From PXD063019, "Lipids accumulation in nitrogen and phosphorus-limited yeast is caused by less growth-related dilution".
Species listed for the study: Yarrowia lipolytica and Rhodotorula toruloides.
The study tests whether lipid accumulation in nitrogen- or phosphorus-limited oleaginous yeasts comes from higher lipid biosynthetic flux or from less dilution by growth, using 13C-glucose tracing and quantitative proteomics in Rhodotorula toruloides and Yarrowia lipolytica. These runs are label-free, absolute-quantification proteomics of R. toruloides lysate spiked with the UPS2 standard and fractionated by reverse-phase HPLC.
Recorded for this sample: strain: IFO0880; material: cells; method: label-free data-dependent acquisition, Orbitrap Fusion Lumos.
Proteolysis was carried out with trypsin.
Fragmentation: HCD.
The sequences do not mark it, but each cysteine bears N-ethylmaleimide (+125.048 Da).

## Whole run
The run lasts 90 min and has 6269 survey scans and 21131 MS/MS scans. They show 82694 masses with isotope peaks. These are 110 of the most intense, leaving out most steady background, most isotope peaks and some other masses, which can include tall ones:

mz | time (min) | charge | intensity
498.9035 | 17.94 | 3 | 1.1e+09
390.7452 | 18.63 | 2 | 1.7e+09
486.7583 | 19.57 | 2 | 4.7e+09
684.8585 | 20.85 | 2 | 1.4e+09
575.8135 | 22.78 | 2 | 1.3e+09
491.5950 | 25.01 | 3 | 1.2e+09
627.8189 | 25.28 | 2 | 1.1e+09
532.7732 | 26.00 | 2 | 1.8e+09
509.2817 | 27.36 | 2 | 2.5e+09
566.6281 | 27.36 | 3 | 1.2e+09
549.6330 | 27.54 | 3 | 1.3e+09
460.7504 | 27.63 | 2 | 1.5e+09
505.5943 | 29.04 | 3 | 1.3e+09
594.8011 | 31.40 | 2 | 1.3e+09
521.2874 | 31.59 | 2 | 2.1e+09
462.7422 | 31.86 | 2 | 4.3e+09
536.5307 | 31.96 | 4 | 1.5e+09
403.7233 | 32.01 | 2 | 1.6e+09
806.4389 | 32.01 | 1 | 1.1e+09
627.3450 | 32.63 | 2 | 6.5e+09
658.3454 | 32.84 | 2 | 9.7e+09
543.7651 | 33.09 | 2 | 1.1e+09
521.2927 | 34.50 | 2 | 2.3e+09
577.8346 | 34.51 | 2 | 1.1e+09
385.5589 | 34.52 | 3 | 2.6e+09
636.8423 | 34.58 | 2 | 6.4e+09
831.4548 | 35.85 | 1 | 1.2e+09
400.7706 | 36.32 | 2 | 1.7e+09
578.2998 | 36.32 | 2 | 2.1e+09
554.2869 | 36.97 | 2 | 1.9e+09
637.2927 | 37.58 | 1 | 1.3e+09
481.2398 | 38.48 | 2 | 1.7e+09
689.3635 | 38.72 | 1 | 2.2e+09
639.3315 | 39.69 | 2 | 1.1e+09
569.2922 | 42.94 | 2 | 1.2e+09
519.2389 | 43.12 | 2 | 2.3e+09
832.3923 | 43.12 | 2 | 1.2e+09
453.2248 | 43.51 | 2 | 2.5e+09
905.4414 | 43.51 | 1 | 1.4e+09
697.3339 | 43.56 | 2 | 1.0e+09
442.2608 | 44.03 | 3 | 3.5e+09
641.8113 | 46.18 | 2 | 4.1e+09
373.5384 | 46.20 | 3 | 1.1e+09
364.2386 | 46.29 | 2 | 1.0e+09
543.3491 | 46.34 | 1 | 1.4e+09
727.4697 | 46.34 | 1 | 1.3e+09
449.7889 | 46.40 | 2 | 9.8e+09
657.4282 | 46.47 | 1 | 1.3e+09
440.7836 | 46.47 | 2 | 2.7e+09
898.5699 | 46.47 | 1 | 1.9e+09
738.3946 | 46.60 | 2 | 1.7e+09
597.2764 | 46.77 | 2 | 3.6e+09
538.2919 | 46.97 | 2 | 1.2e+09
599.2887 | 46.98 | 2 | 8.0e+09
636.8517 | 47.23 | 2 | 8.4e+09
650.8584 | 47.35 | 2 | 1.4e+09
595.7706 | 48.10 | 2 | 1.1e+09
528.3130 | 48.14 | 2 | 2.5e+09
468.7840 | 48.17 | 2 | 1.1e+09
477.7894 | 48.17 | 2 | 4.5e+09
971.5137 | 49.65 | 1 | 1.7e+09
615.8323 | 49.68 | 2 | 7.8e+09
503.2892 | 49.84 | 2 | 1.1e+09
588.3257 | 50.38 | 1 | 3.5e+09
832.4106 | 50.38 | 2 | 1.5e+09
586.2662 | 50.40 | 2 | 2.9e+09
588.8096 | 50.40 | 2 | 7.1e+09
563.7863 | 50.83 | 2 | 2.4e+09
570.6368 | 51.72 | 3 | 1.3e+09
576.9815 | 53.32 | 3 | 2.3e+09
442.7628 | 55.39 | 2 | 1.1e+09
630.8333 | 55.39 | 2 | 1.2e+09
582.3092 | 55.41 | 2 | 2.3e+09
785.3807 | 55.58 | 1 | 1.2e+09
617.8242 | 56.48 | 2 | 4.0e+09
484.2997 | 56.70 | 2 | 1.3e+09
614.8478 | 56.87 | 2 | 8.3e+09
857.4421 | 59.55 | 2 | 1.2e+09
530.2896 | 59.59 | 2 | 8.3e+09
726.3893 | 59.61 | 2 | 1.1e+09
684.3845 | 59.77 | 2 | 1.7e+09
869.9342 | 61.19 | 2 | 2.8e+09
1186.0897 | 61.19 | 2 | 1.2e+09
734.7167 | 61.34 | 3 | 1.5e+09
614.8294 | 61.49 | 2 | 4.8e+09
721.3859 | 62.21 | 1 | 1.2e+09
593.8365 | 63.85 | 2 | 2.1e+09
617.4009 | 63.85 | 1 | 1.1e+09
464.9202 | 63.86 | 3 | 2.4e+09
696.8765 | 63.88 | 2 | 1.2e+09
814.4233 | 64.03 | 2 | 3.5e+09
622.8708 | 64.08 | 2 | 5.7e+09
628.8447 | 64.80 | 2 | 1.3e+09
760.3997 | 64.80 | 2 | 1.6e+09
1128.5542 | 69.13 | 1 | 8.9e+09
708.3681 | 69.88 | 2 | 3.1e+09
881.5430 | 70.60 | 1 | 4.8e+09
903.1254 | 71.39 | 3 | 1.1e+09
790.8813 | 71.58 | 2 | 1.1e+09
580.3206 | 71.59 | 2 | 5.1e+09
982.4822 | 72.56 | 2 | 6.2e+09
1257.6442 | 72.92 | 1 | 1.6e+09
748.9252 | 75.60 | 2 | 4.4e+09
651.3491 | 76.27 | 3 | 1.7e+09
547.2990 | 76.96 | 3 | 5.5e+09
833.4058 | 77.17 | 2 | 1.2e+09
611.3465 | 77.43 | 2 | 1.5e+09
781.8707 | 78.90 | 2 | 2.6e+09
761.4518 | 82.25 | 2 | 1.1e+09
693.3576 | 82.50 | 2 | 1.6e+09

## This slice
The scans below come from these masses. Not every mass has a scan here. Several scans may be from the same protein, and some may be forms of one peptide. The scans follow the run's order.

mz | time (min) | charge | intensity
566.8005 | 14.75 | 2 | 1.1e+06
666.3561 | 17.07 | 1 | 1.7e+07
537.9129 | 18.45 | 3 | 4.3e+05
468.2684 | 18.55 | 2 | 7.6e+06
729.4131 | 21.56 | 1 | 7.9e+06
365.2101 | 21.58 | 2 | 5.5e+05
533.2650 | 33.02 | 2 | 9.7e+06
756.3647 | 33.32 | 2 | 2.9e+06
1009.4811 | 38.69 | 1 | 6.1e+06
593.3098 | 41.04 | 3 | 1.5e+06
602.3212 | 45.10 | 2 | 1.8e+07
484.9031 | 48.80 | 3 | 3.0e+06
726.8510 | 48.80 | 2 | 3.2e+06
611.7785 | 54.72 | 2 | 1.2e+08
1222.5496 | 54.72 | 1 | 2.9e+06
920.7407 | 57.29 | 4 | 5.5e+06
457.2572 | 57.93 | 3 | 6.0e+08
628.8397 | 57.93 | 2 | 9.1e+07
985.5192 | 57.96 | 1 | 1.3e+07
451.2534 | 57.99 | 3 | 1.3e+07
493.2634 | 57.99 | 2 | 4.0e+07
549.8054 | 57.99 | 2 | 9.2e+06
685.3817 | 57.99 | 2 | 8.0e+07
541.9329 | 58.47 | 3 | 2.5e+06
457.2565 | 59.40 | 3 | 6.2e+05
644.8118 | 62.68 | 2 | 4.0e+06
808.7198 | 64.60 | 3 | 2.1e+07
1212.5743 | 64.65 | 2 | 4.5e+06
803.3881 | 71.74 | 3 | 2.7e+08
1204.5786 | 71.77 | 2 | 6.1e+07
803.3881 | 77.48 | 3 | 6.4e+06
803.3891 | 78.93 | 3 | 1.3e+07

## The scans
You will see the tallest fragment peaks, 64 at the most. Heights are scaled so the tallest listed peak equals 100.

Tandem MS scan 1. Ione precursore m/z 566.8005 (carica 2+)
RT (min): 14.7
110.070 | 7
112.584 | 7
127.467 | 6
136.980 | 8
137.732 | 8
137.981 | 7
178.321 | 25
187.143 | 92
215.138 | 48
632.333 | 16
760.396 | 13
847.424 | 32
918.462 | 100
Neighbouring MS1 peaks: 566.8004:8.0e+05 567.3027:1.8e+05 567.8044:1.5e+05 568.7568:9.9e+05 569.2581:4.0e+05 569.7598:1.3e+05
Peak labels: 918.462 y9, 187.143 a2, 215.138 b2, 847.424 y8, 632.333 y6, 760.396 y7
Putative IDs:
1) TLASQQATNAK [90%]

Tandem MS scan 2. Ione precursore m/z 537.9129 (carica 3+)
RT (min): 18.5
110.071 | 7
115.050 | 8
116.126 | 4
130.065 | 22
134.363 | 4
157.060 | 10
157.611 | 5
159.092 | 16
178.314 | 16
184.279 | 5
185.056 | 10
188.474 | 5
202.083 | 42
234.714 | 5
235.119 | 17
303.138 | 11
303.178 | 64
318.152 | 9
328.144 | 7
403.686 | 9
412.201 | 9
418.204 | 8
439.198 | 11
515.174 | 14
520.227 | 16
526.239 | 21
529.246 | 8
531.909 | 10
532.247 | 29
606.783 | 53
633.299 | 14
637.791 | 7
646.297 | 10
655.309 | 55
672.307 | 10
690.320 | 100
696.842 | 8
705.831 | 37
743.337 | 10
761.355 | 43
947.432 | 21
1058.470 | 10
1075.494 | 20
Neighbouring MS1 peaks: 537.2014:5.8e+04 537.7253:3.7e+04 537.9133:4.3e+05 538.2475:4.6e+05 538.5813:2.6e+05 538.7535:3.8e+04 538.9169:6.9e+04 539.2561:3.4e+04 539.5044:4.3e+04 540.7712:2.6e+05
Peak labels: 690.320 y6, 303.178 y2, 655.309 y11²⁺, 606.783 y10²⁺, 761.355 y7, 202.083 b2, 705.831 y12²⁺, 532.247 y4, 947.432 y8, 1075.494 y9, 235.119 internal-PH, 159.092 imm. W, 633.299 y5, 185.056 b2-NH3, 672.307 y6-H2O, 743.337 y7-H2O, 531.909 parent-H2O³⁺, 1058.470 y9-NH3, 646.297 y11-H2O²⁺, 418.204 y3, 529.246 y9-H2O²⁺, 110.071 imm. H
Putative IDs:
1) SNTPHQWAGTNDQR [99%]

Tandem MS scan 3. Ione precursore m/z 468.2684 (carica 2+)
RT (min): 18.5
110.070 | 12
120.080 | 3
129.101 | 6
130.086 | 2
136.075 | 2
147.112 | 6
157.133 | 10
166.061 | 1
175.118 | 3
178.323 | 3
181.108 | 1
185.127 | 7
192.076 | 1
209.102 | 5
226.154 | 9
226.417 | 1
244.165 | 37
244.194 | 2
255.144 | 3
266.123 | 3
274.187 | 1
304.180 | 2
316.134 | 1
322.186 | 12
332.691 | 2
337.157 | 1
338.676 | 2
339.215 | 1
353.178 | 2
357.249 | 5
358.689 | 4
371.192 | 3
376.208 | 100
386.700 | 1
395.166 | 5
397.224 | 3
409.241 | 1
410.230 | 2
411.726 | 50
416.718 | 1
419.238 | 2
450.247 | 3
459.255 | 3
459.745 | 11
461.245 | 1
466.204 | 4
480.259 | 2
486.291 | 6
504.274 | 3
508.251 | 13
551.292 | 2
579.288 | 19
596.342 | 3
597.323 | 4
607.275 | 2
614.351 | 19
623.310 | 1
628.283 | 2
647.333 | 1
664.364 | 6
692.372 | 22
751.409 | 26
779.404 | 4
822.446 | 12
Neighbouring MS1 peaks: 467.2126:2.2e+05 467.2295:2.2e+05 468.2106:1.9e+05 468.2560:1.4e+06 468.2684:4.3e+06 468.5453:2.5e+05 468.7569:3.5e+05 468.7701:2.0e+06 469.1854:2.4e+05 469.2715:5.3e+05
Peak labels: 376.208 y6²⁺, 411.726 y7²⁺, 244.165 y2, 751.409 y6, 692.372 b6, 614.351 y5, 579.288 b5, 508.251 internal-HQEL, 822.446 y7, 110.070 imm. H, 322.186 b3, 157.133 a2, 226.154 y2-H2O, 185.127 b2, 129.101 y1-H2O, 147.112 y1, 486.291 y4, 209.102 internal-AH, 357.249 y3, 395.166 internal-HQE, 597.323 y5-NH3, 466.204 internal-AHQE, 266.123 internal-HQ, 371.192 internal-QEL, 450.247 b4, 596.342 y5-H2O, 551.292 a5, 130.086 y1-NH3, 304.180 b3-H2O, 386.700 b7-NH3²⁺, 181.108 internal-AH-CO
Putative IDs:
1) IAHQELPK [99%]

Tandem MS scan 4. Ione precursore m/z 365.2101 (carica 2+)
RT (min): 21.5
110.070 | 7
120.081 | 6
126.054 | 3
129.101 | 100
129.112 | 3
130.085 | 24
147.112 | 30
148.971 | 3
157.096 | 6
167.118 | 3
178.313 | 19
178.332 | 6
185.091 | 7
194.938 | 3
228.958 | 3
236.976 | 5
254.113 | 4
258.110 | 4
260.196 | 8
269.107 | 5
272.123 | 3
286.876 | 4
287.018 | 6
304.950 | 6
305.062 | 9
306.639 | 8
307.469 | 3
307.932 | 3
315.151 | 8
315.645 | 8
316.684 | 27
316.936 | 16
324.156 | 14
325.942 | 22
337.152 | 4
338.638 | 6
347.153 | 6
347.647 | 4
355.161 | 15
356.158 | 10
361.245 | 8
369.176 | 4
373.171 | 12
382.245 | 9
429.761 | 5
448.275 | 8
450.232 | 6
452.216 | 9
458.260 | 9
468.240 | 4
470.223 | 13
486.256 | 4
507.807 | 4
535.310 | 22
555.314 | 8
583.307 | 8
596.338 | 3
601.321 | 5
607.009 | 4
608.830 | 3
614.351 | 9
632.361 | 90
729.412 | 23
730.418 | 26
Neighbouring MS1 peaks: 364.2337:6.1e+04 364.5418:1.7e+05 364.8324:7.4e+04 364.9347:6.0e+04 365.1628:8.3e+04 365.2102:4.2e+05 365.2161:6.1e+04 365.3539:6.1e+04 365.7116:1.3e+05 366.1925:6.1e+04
Peak labels: 129.101 y1-H2O, 632.361 y6, 147.112 y1, 316.684 y6²⁺, 130.085 y1-NH3, 729.412 parent, 535.310 y5, 470.223 b5, 373.171 internal-PSST, 452.216 b5-H2O, 614.351 y6-H2O, 260.196 y2, 583.307 b6, 361.245 y3, 555.314 a6, 448.275 y4, 254.113 internal-PSS-H2O, 486.256 internal-PSSTL, 369.176 b4, 167.118 a2, 272.123 internal-PSS
Putative IDs:
1) PPSSTLK [90%]

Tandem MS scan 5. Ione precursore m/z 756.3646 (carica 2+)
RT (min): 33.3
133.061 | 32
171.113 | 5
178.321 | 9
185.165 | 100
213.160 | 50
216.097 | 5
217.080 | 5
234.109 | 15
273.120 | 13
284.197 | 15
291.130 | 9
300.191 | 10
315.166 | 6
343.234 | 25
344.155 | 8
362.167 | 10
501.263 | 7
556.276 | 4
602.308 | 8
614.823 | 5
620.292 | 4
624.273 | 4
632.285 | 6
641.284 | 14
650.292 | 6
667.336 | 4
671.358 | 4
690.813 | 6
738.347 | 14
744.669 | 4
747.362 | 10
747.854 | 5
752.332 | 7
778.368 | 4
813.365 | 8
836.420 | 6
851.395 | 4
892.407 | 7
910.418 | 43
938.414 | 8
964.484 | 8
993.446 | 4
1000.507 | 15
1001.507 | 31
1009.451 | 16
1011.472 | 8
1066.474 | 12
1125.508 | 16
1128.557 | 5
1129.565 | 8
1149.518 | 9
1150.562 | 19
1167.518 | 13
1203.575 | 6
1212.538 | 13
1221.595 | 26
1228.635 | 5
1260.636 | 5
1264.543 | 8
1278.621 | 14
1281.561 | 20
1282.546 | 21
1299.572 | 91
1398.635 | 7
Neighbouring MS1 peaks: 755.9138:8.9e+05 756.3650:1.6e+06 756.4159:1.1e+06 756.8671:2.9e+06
Peak labels: 185.165 a2, 1299.572 y12, 213.160 b2, 910.418 y8, 133.061 y1, 1221.595 b11, 1282.546 y12-NH3, 1281.561 y12-H2O, 1150.562 b10, 1125.508 y10, 234.109 y2, 641.284 y12-H2O²⁺, 1278.621 b12, 1212.538 y11, 273.120 y3-H2O, 747.362 parent-H2O²⁺, 362.167 y4, 300.191 b3, 291.130 y3, 344.155 y4-H2O, 964.484 b9, 1011.472 y9, 813.365 y7, 602.308 b6, 501.263 b5, 892.407 y8-H2O, 1398.635 y13, 690.813 y13-H2O²⁺, 650.292 y12²⁺, 836.420 b8, 217.080 y2-NH3, 216.097 y2-H2O, 747.854 parent-NH3²⁺, 620.292 internal-PHQWA, 993.446 y9-H2O
Putative IDs:
1) IVSSNTPHQWAGTN [99%]

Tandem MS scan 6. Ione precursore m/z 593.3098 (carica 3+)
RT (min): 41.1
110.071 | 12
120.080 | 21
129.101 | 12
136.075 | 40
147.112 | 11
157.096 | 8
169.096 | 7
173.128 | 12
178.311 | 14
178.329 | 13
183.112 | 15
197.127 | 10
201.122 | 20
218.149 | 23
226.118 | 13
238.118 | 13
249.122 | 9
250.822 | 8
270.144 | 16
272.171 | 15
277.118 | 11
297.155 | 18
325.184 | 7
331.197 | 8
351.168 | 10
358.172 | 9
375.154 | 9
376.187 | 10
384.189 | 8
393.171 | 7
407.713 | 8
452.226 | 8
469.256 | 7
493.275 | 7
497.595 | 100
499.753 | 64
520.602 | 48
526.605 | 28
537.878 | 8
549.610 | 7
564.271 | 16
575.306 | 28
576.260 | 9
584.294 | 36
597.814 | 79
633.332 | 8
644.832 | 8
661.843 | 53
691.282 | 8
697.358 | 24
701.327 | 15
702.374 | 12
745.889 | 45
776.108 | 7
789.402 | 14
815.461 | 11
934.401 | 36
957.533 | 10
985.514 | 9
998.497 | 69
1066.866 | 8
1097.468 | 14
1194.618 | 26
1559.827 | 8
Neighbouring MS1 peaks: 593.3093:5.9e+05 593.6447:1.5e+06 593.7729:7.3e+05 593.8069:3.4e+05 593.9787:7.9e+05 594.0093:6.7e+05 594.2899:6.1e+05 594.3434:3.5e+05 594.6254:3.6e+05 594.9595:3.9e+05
Peak labels: 497.595 y15³⁺, 597.814 y11²⁺, 998.497 y9, 499.753 y9²⁺, 661.843 y13²⁺, 745.889 y15²⁺, 526.605 y16³⁺, 1194.618 y11, 697.358 y14²⁺, 201.122 b2, 297.155 internal-PAGA, 564.271 y5, 270.144 b3-H2O, 183.112 b2-H2O, 701.327 y6, 789.402 y16²⁺, 226.118 internal-PAG, 110.071 imm. H, 173.128 a2, 351.168 y6²⁺, 197.127 internal-PV, 407.713 y7²⁺, 633.332 y12²⁺, 325.184 internal-GAPV, 493.275 internal-PAGAPV, 169.096 internal-PA
Putative IDs:
1) LSSPAGAPVPSLHSSQSR [99%]

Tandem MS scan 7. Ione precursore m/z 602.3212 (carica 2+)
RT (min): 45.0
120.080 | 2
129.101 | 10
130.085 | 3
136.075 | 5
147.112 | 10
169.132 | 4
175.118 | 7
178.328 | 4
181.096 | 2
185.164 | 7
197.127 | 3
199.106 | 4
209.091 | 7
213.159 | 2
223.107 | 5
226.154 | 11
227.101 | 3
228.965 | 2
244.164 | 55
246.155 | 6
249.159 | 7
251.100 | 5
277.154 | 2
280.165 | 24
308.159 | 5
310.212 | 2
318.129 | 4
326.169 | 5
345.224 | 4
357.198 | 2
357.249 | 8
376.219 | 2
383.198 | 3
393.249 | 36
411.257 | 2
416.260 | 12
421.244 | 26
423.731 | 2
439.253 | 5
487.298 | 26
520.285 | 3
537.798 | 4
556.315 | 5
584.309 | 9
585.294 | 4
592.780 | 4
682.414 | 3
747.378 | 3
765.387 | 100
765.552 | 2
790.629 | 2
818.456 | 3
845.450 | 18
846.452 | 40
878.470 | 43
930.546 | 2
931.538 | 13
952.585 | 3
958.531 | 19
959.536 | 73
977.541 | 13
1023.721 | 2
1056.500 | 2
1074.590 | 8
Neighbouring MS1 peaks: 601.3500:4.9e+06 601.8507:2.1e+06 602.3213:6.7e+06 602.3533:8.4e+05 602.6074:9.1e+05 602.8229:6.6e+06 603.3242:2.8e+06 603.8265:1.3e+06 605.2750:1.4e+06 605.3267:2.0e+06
Peak labels: 765.387 y7, 878.470 y8, 421.244 b4-H2O, 487.298 y5, 977.541 y9, 416.260 y4, 584.309 b5-H2O, 1074.590 y10, 175.118 y1, 209.091 b2-H2O, 249.159 internal-LY-CO, 185.164 internal-VL-CO, 246.155 y2, 136.075 imm. Y, 308.159 b3-H2O, 326.169 b3, 439.253 b4, 585.294 y6-NH3, 199.106 a2, 169.132 internal-PV-CO, 537.798 y10²⁺, 345.224 y3, 197.127 internal-PV, 227.101 b2, 383.198 y7²⁺, 277.154 internal-LY, 310.212 internal-PVL, 213.159 internal-VL, 376.219 internal-VLY, 411.257 a4
Putative IDs:
1) EPVLYN[Deamidated]AAVAR [95%]

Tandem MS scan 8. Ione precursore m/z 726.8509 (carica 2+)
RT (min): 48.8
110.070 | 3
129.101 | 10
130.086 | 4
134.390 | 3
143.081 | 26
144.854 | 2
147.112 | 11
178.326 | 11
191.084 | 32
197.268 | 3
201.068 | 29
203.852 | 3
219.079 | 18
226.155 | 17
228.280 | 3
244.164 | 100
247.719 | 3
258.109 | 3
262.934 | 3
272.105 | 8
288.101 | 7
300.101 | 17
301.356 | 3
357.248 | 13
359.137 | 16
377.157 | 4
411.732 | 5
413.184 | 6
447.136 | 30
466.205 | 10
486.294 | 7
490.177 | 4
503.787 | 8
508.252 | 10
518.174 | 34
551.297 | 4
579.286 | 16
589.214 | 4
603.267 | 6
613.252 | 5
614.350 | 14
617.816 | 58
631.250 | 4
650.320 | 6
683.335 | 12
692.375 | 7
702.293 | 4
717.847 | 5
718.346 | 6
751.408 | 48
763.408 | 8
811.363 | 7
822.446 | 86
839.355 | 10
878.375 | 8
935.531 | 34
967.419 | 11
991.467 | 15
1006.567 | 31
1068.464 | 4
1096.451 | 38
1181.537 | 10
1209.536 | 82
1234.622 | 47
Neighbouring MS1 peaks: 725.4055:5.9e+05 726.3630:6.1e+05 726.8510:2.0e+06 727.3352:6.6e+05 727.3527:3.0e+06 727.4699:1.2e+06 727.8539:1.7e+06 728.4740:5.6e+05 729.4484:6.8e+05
Against scan 3, the neutral mass is about 517.17 Da heavier. The peaks in common include that scan's y1, y2, y3, y4, y5, y6 and y7. Shifted by that mass: that scan's b2 to 702.293 (b6 here), b3 to 839.355 (b7 here), b4 to 967.419 (b8 here), b5 to 1096.451 (b9 here), b6 to 1209.536 (b10 here).
Peak labels: 244.164 y2, 822.446 y7, 1209.536 b10, 617.816 y10²⁺, 751.408 y6, 1234.622 y10, 1096.451 b9, 935.531 y8, 518.174 b4, 191.084 a2, 1006.567 y9, 447.136 b3, 201.068 b2-H2O, 219.079 b2, 300.101 internal-CA, 226.155 y2-H2O, 614.350 y5, 357.248 y3, 683.335 y11²⁺, 967.419 b8, 147.112 y1, 508.252 internal-HQEL, 839.355 b7, 1181.537 a10, 129.101 y1-H2O, 466.205 internal-AHQE, 503.787 y9²⁺, 272.105 internal-CA-CO, 811.363 a7, 486.294 y4, 718.346 parent-H2O²⁺ iso1, 413.184 internal-CAI, 717.847 parent-H2O²⁺, 613.252 b5-H2O, 702.293 b6, 1068.464 a9, 490.177 a4, 130.086 y1-NH3, 110.070 imm. H, 258.109 internal-QE
Putative IDs:
1) SMCAIAHQELPK [99%]

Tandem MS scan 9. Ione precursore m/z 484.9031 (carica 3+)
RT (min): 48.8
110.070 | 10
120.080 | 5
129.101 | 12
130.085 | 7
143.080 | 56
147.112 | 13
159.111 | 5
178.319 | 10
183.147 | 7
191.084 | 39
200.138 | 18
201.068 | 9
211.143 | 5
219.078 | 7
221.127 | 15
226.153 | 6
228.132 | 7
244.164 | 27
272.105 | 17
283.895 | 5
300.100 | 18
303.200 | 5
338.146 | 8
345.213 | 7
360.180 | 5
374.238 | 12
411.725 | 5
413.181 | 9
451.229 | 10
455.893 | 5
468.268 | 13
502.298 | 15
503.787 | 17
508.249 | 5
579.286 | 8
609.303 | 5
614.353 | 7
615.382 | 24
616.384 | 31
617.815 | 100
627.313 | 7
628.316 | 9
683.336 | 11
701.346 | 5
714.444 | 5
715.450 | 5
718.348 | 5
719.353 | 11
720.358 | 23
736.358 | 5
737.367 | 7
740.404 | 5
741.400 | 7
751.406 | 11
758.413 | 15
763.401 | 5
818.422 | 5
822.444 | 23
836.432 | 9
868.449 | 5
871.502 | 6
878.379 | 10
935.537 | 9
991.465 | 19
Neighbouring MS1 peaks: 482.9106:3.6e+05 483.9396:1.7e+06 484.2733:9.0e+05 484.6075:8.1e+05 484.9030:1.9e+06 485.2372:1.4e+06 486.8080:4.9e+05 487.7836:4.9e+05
The same neutral mass as scan 8, at another charge and at about the same time. The peaks in common include scan 8's y2, y5, y6, y7, y8, y9²⁺, y10²⁺ and y11²⁺.
Peak labels: 617.815 y10²⁺, 191.084 a2, 244.164 y2, 822.444 y7, 503.787 y9²⁺, 468.268 y8²⁺, 147.112 y1, 129.101 y1-H2O, 751.406 y6, 683.336 y11²⁺, 110.070 imm. H, 413.181 internal-CAI, 201.068 b2-H2O, 935.537 y8, 130.085 y1-NH3, 219.078 b2, 614.353 y5, 226.153 y2-H2O, 455.893 y11³⁺, 411.725 y7²⁺, 609.303 y10-NH3²⁺, 508.249 internal-HQEL
Putative IDs:
1) SMCAIAHQELPK [99%]

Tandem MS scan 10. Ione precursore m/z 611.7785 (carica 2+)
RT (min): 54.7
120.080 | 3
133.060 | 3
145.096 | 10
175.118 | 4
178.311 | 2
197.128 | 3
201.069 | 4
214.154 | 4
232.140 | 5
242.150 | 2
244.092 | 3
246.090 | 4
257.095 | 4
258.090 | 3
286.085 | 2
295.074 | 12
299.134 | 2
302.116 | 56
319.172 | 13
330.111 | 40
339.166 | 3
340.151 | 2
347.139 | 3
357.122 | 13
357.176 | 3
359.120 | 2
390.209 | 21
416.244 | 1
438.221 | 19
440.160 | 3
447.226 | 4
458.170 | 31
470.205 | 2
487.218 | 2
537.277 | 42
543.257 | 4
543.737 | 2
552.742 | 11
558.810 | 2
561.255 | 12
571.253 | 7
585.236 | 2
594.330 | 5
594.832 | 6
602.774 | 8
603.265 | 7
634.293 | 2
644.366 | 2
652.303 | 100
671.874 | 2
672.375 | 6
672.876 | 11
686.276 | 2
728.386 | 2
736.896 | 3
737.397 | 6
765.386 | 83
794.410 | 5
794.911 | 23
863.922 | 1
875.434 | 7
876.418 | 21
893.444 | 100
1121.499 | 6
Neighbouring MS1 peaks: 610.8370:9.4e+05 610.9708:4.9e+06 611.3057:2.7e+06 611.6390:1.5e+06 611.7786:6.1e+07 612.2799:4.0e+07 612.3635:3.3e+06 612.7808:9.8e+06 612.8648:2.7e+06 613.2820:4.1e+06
Peak labels: 652.303 y6, 893.444 y8, 765.386 y7, 302.116 a2, 537.277 y5, 330.111 b2, 458.170 b3, 390.209 y4, 876.418 y8-NH3, 438.221 y8-H2O²⁺, 319.172 y3, 357.122 internal-CQ, 561.255 y9²⁺, 552.742 y9-NH3²⁺, 602.774 parent-H2O²⁺, 603.265 parent-NH3²⁺, 875.434 y8-H2O, 571.253 b4, 1121.499 y9, 232.140 y2, 214.154 internal-QI-CO, 447.226 y8²⁺, 175.118 y1, 543.257 a4, 440.160 b3-H2O, 357.176 internal-QID, 120.080 imm. F, 686.276 b5, 242.150 internal-QI, 585.236 internal-CQID, 634.293 y6-H2O, 470.205 internal-CQI
Putative IDs:
1) TCQIDFASGR [99%]

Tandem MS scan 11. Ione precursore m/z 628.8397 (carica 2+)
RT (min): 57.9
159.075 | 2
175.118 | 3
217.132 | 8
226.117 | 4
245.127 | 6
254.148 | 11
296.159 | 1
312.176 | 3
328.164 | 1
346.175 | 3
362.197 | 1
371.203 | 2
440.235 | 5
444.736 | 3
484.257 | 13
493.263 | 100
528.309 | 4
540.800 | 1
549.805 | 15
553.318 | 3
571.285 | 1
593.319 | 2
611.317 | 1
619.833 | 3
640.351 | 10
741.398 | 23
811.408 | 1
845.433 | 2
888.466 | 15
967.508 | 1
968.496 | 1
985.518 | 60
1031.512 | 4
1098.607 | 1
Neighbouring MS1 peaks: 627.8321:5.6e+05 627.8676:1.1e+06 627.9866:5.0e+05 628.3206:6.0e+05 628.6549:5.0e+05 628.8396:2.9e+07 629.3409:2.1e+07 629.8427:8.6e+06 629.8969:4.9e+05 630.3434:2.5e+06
Peak labels: 493.263 y8²⁺, 985.518 y8, 741.398 y6, 549.805 y9²⁺, 888.466 y7, 484.257 y8-H2O²⁺, 254.148 b3-H2O, 640.351 y5, 217.132 internal-PF-CO, 245.127 internal-PF, 440.235 y3, 444.736 y7²⁺, 553.318 y4, 619.833 parent-H2O²⁺, 175.118 y1, 312.176 y2, 346.175 internal-PFT, 593.319 y10²⁺, 371.203 y6²⁺, 159.075 b2, 362.197 y6-H2O²⁺, 968.496 y8-NH3, 967.508 y8-H2O, 328.164 internal-PFT-H2O, 540.800 y9-H2O²⁺, 1098.607 y9
Putative IDs:
1) ASLPFTSIQHR [99%]

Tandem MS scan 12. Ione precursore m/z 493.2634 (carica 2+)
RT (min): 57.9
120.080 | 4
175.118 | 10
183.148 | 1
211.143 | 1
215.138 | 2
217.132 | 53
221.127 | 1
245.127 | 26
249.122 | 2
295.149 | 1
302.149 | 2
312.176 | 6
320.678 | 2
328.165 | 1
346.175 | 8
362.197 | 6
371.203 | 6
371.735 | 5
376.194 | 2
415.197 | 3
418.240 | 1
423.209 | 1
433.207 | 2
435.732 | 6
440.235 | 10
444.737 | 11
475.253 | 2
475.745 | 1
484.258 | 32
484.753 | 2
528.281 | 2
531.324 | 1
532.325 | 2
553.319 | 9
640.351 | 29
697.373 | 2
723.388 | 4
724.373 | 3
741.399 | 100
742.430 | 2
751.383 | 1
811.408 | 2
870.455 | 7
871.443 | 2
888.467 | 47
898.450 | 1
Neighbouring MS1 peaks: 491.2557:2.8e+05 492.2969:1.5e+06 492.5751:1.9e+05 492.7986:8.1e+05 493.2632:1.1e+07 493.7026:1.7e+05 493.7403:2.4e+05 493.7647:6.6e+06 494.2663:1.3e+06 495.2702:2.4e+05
Relative to scan 11, this peptide measures about 271.15 Da lighter. The peaks in common include that scan's y2, y3, y4, y5, y6, y6²⁺, y7 and y7²⁺.
Peak labels: 741.399 y6, 217.132 a2, 888.467 y7, 484.258 parent-H2O²⁺, 640.351 y5, 245.127 b2, 444.737 y7²⁺, 440.235 y3, 175.118 y1, 553.319 y4, 346.175 b3, 870.455 y7-H2O, 435.732 y7-H2O²⁺, 362.197 y6-H2O²⁺, 371.203 y6²⁺, 312.176 y2, 120.080 imm. F, 723.388 y6-H2O, 724.373 y6-NH3, 415.197 b4-H2O, 249.122 internal-FT, 484.753 parent-NH3²⁺, 433.207 b4, 871.443 y7-NH3, 811.408 b7, 320.678 y5²⁺, 528.281 b5-H2O, 221.127 internal-FT-CO, 328.165 b3-H2O, 295.149 y2-NH3, 423.209 y3-NH3
Putative IDs:
1) PFTSIQHR [99%]

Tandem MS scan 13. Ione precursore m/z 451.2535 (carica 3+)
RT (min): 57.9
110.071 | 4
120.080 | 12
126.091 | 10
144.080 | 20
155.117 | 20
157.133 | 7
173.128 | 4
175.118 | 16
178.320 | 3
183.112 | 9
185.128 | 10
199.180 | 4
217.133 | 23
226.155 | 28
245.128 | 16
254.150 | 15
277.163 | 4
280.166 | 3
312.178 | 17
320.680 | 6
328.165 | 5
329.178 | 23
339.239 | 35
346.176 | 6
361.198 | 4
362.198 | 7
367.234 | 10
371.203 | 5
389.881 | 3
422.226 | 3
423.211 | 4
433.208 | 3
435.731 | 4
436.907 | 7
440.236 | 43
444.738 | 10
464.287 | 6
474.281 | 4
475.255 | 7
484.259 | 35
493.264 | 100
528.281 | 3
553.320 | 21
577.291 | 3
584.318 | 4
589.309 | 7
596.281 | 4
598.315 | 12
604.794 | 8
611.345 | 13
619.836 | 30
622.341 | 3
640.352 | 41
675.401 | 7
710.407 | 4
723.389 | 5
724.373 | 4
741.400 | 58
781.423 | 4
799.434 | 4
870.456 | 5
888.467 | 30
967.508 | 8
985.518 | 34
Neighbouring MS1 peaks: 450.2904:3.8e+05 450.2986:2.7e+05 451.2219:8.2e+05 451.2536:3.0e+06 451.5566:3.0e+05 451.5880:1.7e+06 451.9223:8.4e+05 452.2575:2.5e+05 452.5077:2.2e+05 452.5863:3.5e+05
Relative to scan 11, the neutral mass is about 95.07 Da heavier. Recurring here: that scan's y4, y5, y6, y6²⁺, y7, y7²⁺, y8 and y8²⁺. Moved by the same mass: scan 11's b2 to 254.150 (b3 here).
Peak labels: 493.264 y8²⁺, 741.400 y6, 440.236 y3, 640.352 y5, 484.259 y8-H2O²⁺, 339.239 a4, 985.518 y8, 888.467 y7, 619.836 y11²⁺, 226.155 a3, 217.133 internal-PF-CO, 553.320 y4, 155.117 internal-S[Dehydrated]L-CO, 312.178 y2, 175.118 y1, 245.128 internal-PF, 254.150 b3, 120.080 imm. F, 444.738 y7²⁺, 367.234 b4, 185.128 b2, 183.112 internal-S[Dehydrated]L, 967.508 y8-H2O, 362.198 y6-H2O²⁺, 157.133 a2, 346.176 internal-PFT, 320.680 y5²⁺, 464.287 b5, 870.456 y7-H2O, 371.203 y6²⁺, 328.165 internal-PFT-H2O, 723.389 y6-H2O, 277.163 y4²⁺, 423.211 y3-NH3, 799.434 b8, 781.423 b8-H2O, 435.731 y7-H2O²⁺, 110.071 imm. H, 584.318 y10²⁺, 724.373 y6-NH3, 280.166 internal-S[Dehydrated]LP, 422.226 y3-H2O, 622.341 y5-H2O, 433.208 internal-PFTS, 389.881 y10³⁺
Putative IDs:
1) LAS[Dehydrated]LPFTSIQHR [85%]

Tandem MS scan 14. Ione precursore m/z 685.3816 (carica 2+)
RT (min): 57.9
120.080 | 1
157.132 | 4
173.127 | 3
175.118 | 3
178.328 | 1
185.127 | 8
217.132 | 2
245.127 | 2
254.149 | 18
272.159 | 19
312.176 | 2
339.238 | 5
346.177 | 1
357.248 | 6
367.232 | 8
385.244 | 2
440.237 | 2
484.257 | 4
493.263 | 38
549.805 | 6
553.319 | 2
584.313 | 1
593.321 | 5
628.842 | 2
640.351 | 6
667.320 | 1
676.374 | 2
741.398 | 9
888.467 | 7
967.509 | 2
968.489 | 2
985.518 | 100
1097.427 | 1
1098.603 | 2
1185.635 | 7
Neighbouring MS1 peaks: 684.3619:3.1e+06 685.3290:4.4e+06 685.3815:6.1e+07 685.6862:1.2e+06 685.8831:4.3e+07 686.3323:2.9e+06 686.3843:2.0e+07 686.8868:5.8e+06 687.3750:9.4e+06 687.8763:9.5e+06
Compared with scan 13, this peptide measures about 18.01 Da heavier. The peaks in common include scan 13's y2, y3, y4, y5, y6, y7, y8 and y8²⁺. Shifted by that mass, divided by the ion's charge: that scan's b3 to 272.159, b4 to 385.244, y10²⁺ to 593.321, y11²⁺ to 628.842.
Peak labels: 985.518 y8, 493.263 y8²⁺, 272.159 b3, 254.149 b3-H2O, 741.398 y6, 367.232 b4-H2O, 185.127 b2, 888.467 y7, 1185.635 y10, 640.351 y5, 357.248 a4, 549.805 y9²⁺, 593.321 y10²⁺, 484.257 y8-H2O²⁺, 157.132 a2, 175.118 y1, 217.132 internal-PF-CO, 1098.603 y9, 628.842 y11²⁺, 440.237 y3, 385.244 b4, 968.489 y8-NH3, 553.319 y4, 676.374 parent-H2O²⁺, 245.127 internal-PF, 967.509 y8-H2O, 312.176 y2, 584.313 y10-H2O²⁺, 120.080 imm. F, 346.177 internal-PFT
Putative IDs:
1) LASLPFTSIQHR [99%]

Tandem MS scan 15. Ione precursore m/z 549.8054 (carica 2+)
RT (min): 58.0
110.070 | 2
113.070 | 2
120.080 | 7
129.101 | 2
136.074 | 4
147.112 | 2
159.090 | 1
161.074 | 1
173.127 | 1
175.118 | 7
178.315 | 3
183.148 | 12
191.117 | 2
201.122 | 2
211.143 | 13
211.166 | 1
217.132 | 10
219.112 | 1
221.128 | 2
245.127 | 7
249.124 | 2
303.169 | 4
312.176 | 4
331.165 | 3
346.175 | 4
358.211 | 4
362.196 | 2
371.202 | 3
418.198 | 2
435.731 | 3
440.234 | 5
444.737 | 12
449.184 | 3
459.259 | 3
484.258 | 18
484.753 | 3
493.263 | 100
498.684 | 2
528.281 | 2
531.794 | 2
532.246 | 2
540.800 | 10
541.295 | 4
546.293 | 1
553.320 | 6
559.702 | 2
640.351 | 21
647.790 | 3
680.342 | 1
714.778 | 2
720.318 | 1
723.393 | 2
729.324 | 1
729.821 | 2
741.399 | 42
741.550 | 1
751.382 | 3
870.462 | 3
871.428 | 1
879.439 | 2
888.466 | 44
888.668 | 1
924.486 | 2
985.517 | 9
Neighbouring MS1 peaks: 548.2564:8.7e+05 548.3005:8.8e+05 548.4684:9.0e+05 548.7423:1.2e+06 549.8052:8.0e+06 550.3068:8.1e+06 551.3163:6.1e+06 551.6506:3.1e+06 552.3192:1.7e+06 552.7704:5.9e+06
Against scan 12, the neutral mass is about 113.08 Da heavier. The two peak together, so the shorter may have broken off the longer in the ion source. Shared peaks include scan 12's y2, y3, y4, y5, y6, y6²⁺, y7 and y7²⁺. Moved by the same mass: scan 12's b2 to 358.211 (b3 here), b3 to 459.259 (b4 here), b4 to 546.293 (b5 here), b7 to 924.486 (b8 here).
Peak labels: 493.263 y8²⁺, 888.466 y7, 741.399 y6, 640.351 y5, 484.258 y8-H2O²⁺, 211.143 b2, 183.148 a2, 444.737 y7²⁺, 540.800 parent-H2O²⁺, 217.132 internal-PF-CO, 985.517 y8, 245.127 internal-PF, 175.118 y1, 120.080 imm. F, 553.320 y4, 440.234 y3, 358.211 b3, 541.295 parent-NH3²⁺, 312.176 y2, 346.175 internal-PFT, 371.202 y6²⁺, 870.462 y7-H2O, 435.731 y7-H2O²⁺, 459.259 b4, 484.753 y8-NH3²⁺, 201.122 internal-SI, 221.128 internal-FT-CO, 924.486 b8, 362.196 y6-H2O²⁺, 110.070 imm. H, 249.124 internal-FT, 528.281 b5-H2O, 723.393 y6-H2O, 173.127 internal-SI-CO, 546.293 b5
Putative IDs:
1) LPFTSIQHR [99%]

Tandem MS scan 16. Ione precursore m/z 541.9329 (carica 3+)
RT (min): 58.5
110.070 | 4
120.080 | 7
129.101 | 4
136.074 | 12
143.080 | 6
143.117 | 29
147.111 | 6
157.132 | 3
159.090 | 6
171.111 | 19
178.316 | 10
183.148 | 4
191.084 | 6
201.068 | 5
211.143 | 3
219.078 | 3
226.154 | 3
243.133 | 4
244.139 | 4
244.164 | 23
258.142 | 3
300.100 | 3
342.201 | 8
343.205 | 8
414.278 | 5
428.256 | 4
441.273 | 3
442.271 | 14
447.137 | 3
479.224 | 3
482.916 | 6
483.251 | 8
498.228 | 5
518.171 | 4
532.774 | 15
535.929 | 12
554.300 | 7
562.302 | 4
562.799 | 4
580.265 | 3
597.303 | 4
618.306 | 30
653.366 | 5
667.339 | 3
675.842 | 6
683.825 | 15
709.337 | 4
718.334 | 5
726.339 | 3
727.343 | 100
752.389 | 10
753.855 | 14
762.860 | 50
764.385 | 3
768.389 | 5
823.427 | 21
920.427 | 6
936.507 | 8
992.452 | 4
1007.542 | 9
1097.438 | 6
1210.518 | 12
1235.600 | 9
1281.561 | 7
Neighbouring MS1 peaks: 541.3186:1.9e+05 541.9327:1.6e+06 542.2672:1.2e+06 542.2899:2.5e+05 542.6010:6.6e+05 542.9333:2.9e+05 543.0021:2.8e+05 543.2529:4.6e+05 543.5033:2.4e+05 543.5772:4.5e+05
Peak labels: 727.343 y12²⁺, 762.860 y13²⁺, 618.306 y10²⁺, 143.117 a2, 244.164 y2, 823.427 y7, 171.111 b2, 683.825 y11²⁺, 753.855 y13-H2O²⁺, 535.929 parent-H2O³⁺, 752.389 y6, 1007.542 y9, 1235.600 y10, 936.507 y8, 147.111 y1, 191.084 internal-SM-CO, 201.068 internal-SM-H2O, 718.334 y12-H2O²⁺, 243.133 internal-EL, 110.070 imm. H, 518.171 internal-ASMC, 183.148 internal-LP-CO, 129.101 y1-H2O, 300.100 internal-CA, 211.143 internal-LP, 226.154 y2-H2O, 258.142 b3, 219.078 internal-SM, 447.137 internal-SMC
Putative IDs:
1) VASMCAIAHQ[Deamidated]ELPK [95%]

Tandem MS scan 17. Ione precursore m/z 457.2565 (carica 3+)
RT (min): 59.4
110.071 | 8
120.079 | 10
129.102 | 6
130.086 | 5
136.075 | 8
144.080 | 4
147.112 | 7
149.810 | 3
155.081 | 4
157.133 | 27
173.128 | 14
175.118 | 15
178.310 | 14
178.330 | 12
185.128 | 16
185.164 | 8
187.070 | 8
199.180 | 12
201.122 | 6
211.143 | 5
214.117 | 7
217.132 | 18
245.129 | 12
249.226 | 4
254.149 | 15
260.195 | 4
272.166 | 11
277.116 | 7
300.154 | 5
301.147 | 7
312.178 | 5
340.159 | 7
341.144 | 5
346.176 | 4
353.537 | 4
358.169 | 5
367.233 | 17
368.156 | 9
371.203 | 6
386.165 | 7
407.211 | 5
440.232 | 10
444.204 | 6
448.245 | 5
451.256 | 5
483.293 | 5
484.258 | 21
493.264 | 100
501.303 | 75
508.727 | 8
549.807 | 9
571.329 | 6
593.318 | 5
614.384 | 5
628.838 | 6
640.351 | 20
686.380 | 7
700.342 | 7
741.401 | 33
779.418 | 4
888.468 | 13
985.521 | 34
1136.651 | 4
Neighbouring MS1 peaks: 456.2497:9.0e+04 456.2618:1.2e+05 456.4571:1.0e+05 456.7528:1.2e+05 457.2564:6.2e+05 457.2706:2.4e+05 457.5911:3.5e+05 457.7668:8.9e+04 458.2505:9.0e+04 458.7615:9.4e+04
Same neutral mass as scan 14, at another charge, but 2 min later. The peaks in common include scan 14's y5, y6, y7, y8, y8²⁺, y9²⁺, y10²⁺ and y11²⁺.
Peak labels: 493.264 y8²⁺, 985.521 y8, 741.401 y6, 157.133 a2, 484.258 y8-H2O²⁺, 640.351 y5, 217.132 internal-PF-CO, 367.233 b4-H2O, 185.128 b2, 254.149 b3-H2O, 175.118 y1, 173.128 internal-SL-CO, 888.468 y7, 245.129 internal-PF, 440.232 y3, 120.079 imm. F, 549.807 y9²⁺, 110.071 imm. H, 201.122 internal-SL, 628.838 y11²⁺, 371.203 y6²⁺, 593.318 y10²⁺, 312.178 y2, 451.256 parent-H2O³⁺, 211.143 internal-LP, 346.176 internal-PFT
Putative IDs:
1) LASLPFTSIQHR [99%]

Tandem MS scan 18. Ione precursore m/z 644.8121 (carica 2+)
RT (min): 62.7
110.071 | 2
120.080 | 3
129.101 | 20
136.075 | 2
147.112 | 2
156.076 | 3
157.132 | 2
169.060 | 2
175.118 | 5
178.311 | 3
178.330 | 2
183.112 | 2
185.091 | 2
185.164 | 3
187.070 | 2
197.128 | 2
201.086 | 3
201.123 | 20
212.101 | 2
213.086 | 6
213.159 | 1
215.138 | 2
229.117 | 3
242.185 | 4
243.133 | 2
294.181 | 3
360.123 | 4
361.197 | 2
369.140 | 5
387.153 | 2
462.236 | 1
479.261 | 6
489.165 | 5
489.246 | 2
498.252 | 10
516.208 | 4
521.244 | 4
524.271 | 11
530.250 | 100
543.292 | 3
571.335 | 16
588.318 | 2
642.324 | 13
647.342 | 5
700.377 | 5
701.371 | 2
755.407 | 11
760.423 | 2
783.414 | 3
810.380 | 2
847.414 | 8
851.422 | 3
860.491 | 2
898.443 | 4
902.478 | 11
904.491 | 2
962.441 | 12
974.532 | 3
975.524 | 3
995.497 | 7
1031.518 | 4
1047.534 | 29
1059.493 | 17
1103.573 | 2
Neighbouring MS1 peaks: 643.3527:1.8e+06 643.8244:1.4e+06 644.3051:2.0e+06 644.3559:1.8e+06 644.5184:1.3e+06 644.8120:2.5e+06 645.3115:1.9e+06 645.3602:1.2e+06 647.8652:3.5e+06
Peak labels: 129.101 y1-H2O, 642.324 y5, 902.478 y7, 755.407 y6, 479.261 y4, 369.140 b4-H2O, 1031.518 y8, 516.208 b5-H2O, 294.181 y2, 120.080 imm. F, 147.112 y1, 136.075 imm. Y, 187.070 b2, 387.153 b4, 169.060 b2-H2O, 462.236 y4-NH3
Putative IDs:
1) EGAEFLYGQFK [99%]

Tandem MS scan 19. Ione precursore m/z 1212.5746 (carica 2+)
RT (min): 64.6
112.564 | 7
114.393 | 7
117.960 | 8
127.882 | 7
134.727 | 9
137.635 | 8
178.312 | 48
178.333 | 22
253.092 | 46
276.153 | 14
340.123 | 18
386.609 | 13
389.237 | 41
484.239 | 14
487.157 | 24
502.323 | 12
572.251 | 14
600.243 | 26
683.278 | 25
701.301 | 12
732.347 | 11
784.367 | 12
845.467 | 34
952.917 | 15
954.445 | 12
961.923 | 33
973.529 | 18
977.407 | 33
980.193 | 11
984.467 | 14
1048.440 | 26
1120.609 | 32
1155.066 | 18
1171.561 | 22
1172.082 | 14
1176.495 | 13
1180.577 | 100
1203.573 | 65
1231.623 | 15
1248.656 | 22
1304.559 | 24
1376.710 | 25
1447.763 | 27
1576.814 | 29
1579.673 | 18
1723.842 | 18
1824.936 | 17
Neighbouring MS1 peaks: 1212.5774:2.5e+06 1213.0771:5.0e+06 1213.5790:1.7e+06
Peak labels: 1180.577 parent-CH4SO²⁺, 1203.573 parent-H2O²⁺, 253.092 b2, 389.237 y3, 845.467 y8, 961.923 b17²⁺, 977.407 b8, 1120.609 y10, 1576.814 y14, 1447.763 y13, 600.243 b5, 1048.440 b9, 683.278 b6-H2O, 1376.710 y12, 1304.559 b11, 487.157 b4, 1248.656 y11, 1155.066 y20²⁺, 973.529 y9, 1579.673 b13, 1723.842 y15, 340.123 b3, 1824.936 y16, 1231.623 y11-NH3, 952.917 b17-H2O²⁺, 572.251 a5, 276.153 y2, 1176.495 b10, 701.301 b6, 502.323 y4
Putative IDs:
1) DHSM[Oxidation]LTFEAQQFQGTNAIIEK [99%]

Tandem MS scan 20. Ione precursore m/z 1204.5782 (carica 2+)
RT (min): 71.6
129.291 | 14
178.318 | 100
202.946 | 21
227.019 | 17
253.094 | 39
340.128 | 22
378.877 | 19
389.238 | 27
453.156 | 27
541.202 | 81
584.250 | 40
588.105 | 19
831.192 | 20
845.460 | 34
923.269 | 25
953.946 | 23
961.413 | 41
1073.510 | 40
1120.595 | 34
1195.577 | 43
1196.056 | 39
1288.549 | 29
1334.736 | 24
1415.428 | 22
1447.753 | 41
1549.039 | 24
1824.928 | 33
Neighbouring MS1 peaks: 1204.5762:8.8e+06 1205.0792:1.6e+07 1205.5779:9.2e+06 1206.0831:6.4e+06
Against scan 19, this peptide measures about 15.99 Da lighter. Recurring here: that scan's b2, b3, y3, y8, y10, y13 and y16. Moved by the same mass: scan 19's b5 to 584.250, b8 to 961.413, b11 to 1288.549.
Peak labels: 1195.577 parent-H2O²⁺, 961.413 b8, 1447.753 y13, 584.250 b5, 253.094 b2, 1196.056 parent-NH3²⁺, 845.460 y8, 1120.595 y10, 1824.928 y16, 1288.549 b11, 453.156 b4-H2O, 389.238 y3, 340.128 b3
Putative IDs:
1) DHSMLTFEAQQFQGTNAIIEK [90%]

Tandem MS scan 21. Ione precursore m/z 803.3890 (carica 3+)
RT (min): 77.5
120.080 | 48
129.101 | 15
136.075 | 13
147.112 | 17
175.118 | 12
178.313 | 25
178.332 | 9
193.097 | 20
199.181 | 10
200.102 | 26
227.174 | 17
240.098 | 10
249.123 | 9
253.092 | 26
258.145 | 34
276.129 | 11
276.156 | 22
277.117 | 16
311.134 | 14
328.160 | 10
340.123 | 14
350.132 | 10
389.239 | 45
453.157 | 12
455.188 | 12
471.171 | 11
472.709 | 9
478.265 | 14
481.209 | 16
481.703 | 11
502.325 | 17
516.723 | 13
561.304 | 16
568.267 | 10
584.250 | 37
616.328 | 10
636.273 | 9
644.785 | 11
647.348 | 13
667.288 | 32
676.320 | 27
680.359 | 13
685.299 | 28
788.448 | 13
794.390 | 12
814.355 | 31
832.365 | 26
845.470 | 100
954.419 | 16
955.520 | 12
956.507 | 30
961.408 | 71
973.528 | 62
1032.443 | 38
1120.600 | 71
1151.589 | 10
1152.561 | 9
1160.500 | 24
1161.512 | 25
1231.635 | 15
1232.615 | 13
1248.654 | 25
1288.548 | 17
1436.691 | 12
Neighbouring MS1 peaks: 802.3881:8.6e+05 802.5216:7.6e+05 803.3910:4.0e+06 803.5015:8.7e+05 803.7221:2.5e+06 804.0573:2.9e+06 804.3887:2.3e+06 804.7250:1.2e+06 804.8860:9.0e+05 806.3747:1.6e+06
Same neutral mass as scan 20, at another charge, but 6 min later. Shared peaks include scan 20's b2, b3, b5, b8, b11, y3, y8 and y10.
Peak labels: 845.470 y8, 961.408 b8, 1120.600 y10, 973.528 y9, 120.080 imm. F, 389.239 y3, 1032.443 b9, 584.250 b5, 258.145 y2-H2O, 667.288 b6-H2O, 814.355 b7-H2O, 956.507 y9-NH3, 685.299 b6, 253.092 b2, 200.102 internal-AQ, 832.365 b7, 1248.654 y11, 1161.512 b10 iso1, 1160.500 b10, 276.156 y2, 1288.548 b11, 147.112 y1, 227.174 internal-II, 502.325 y4, 481.209 b8²⁺, 277.117 internal-FE, 129.101 y1-H2O, 1231.635 y11-NH3, 478.265 y9-H2O²⁺, 340.123 b3, 516.723 b9²⁺, 788.448 y7, 680.359 y12-NH3²⁺, 955.520 y9-H2O, 453.157 b4-H2O, 471.171 b4, 644.785 b11²⁺, 616.328 y11-NH3²⁺, 199.181 internal-II-CO, 328.160 internal-AQQ, 636.273 b11-NH3²⁺, 249.123 internal-TF
Putative IDs:
1) DHSMLTFEAQQFQGTNAIIEK [99%]

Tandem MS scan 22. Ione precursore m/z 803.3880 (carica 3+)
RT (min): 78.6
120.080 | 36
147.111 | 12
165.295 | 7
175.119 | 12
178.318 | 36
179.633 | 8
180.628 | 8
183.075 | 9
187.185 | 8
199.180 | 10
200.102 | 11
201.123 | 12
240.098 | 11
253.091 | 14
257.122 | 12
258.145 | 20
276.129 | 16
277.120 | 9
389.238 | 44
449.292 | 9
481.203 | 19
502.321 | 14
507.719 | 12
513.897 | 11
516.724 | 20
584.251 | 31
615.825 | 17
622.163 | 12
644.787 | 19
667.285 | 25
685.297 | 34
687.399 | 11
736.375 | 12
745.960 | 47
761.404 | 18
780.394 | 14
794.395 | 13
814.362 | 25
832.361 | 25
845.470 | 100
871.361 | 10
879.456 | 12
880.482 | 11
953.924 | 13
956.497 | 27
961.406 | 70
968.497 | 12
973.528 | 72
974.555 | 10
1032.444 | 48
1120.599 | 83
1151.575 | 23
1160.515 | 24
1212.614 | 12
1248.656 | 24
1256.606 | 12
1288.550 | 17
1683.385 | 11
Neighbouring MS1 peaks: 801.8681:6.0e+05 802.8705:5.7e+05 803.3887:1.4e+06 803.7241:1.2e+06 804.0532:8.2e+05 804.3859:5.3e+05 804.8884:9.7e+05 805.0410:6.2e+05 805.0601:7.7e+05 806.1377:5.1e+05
Same neutral mass as scan 20, at another charge, but 7 min later. Recurring here: scan 20's b2, b5, b8, b11, y3, y8 and y10.
Peak labels: 845.470 y8, 1120.599 y10, 973.528 y9, 961.406 b8, 1032.444 b9, 389.238 y3, 120.080 imm. F, 685.297 b6, 584.251 b5, 956.497 y9-NH3, 814.362 b7-H2O, 832.361 b7, 667.285 b6-H2O, 1248.656 y11, 1160.515 b10, 258.145 y2-H2O, 516.724 b9²⁺, 481.203 b8²⁺, 644.787 b11²⁺, 1288.550 b11, 615.825 y11-H2O²⁺, 502.321 y4, 253.091 b2, 780.394 y14-NH3²⁺, 953.924 b17²⁺, 147.111 y1, 257.122 internal-QQ, 507.719 b9-H2O²⁺, 200.102 internal-AQ, 687.399 y6, 277.120 internal-FE
Putative IDs:
1) DHSMLTFEAQQFQGTNAIIEK [99%]

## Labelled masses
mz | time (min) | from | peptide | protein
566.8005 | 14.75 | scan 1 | TLASQQATNAK | Uncharacterized protein (A0A0K3CHH2)
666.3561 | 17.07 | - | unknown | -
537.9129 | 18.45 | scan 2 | SNTPHQWAGTNDQR | RHTO0S25e01222g1_1 (A0A061BH47)
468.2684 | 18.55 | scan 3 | IAHQELPK | Complex III subunit 7 (A0A2T0A7X4)
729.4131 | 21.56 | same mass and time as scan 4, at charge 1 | PPSSTLK | -
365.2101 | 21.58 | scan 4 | PPSSTLK | -
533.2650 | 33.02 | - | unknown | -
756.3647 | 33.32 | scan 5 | IVSSNTPHQWAGTN | RHTO0S25e01222g1_1 (A0A061BH47)
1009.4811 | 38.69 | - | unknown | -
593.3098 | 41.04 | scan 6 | LSSPAGAPVPSLHSSQSR | Uncharacterized protein (A0A0K3CHH2)
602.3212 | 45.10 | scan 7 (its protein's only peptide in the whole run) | EPVLYN[Deamidated]AAVAR | RHTO0S03e05688g1_1 (A0A061AS49) (rests on one peptide)
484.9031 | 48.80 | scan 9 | SMCAIAHQELPK | Complex III subunit 7 (A0A2T0A7X4)
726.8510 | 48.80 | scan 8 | SMCAIAHQELPK | Complex III subunit 7 (A0A2T0A7X4)
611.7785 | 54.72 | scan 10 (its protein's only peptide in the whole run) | TCQIDFASGR | 28 kDa ribonucleo protein (A0A0K3CE30) (rests on one peptide)
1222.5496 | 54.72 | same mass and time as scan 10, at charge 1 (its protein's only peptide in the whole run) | TCQIDFASGR | 28 kDa ribonucleo protein (A0A0K3CE30) (rests on one peptide)
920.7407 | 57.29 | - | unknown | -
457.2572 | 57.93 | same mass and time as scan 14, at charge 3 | LASLPFTSIQHR | Nuclear transport factor 2 (A0A061B070)
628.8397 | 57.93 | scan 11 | ASLPFTSIQHR | Nuclear transport factor 2 (A0A061B070)
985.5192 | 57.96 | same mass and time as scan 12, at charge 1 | PFTSIQHR | Nuclear transport factor 2 (A0A061B070)
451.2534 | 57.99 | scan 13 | LAS[Dehydrated]LPFTSIQHR | Nuclear transport factor 2 (A0A061B070)
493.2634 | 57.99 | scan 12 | PFTSIQHR | Nuclear transport factor 2 (A0A061B070)
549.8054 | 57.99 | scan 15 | LPFTSIQHR | Nuclear transport factor 2 (A0A061B070)
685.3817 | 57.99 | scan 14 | LASLPFTSIQHR | Nuclear transport factor 2 (A0A061B070)
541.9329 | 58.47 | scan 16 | VASMCAIAHQ[Deamidated]ELPK | Complex III subunit 7 (A0A2T0A7X4)
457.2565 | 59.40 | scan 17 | LASLPFTSIQHR | Nuclear transport factor 2 (A0A061B070)
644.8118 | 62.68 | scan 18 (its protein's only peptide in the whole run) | EGAEFLYGQFK | RHTO0S19e01904g1_1 (A0A061BNN3) (rests on one peptide)
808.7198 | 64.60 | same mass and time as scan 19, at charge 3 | DHSM[Oxidation]LTFEAQQFQGTNAIIEK | Nuclear transport factor 2 (A0A061B070)
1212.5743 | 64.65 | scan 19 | DHSM[Oxidation]LTFEAQQFQGTNAIIEK | Nuclear transport factor 2 (A0A061B070)
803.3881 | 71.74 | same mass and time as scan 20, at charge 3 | DHSMLTFEAQQFQGTNAIIEK | Nuclear transport factor 2 (A0A061B070)
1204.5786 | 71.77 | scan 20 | DHSMLTFEAQQFQGTNAIIEK | Nuclear transport factor 2 (A0A061B070)
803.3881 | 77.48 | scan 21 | DHSMLTFEAQQFQGTNAIIEK | Nuclear transport factor 2 (A0A061B070)
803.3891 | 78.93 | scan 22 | DHSMLTFEAQQFQGTNAIIEK | Nuclear transport factor 2 (A0A061B070)

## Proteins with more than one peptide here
- Scans 1 and 6: 2 peptides of Uncharacterized protein (FGENESH: predicted gene_8.84, A0A0K3CHH2). These scans cover residues 18-35 and 233-243 of its 783 residues.
- Scans 2 and 5: 2 peptides of RHTO0S25e01222g1_1 (RHTO0S_25e01222g, A0A061BH47). These scans cover residues 154-170 of its 190 residues.
- Scans 3, 8, 9 and 16: 3 peptides of Complex III subunit 7 (AAT19DRAFT_15681, A0A2T0A7X4). These scans cover residues 74-87 of its 123 residues.
- Scans 11, 12, 13, 14, 15, 17, 19, 20, 21 and 22: 5 peptides of Nuclear transport factor 2 (FGENESH: predicted gene_7.145, A0A061B070). These scans cover residues 32-64 of its 124 residues.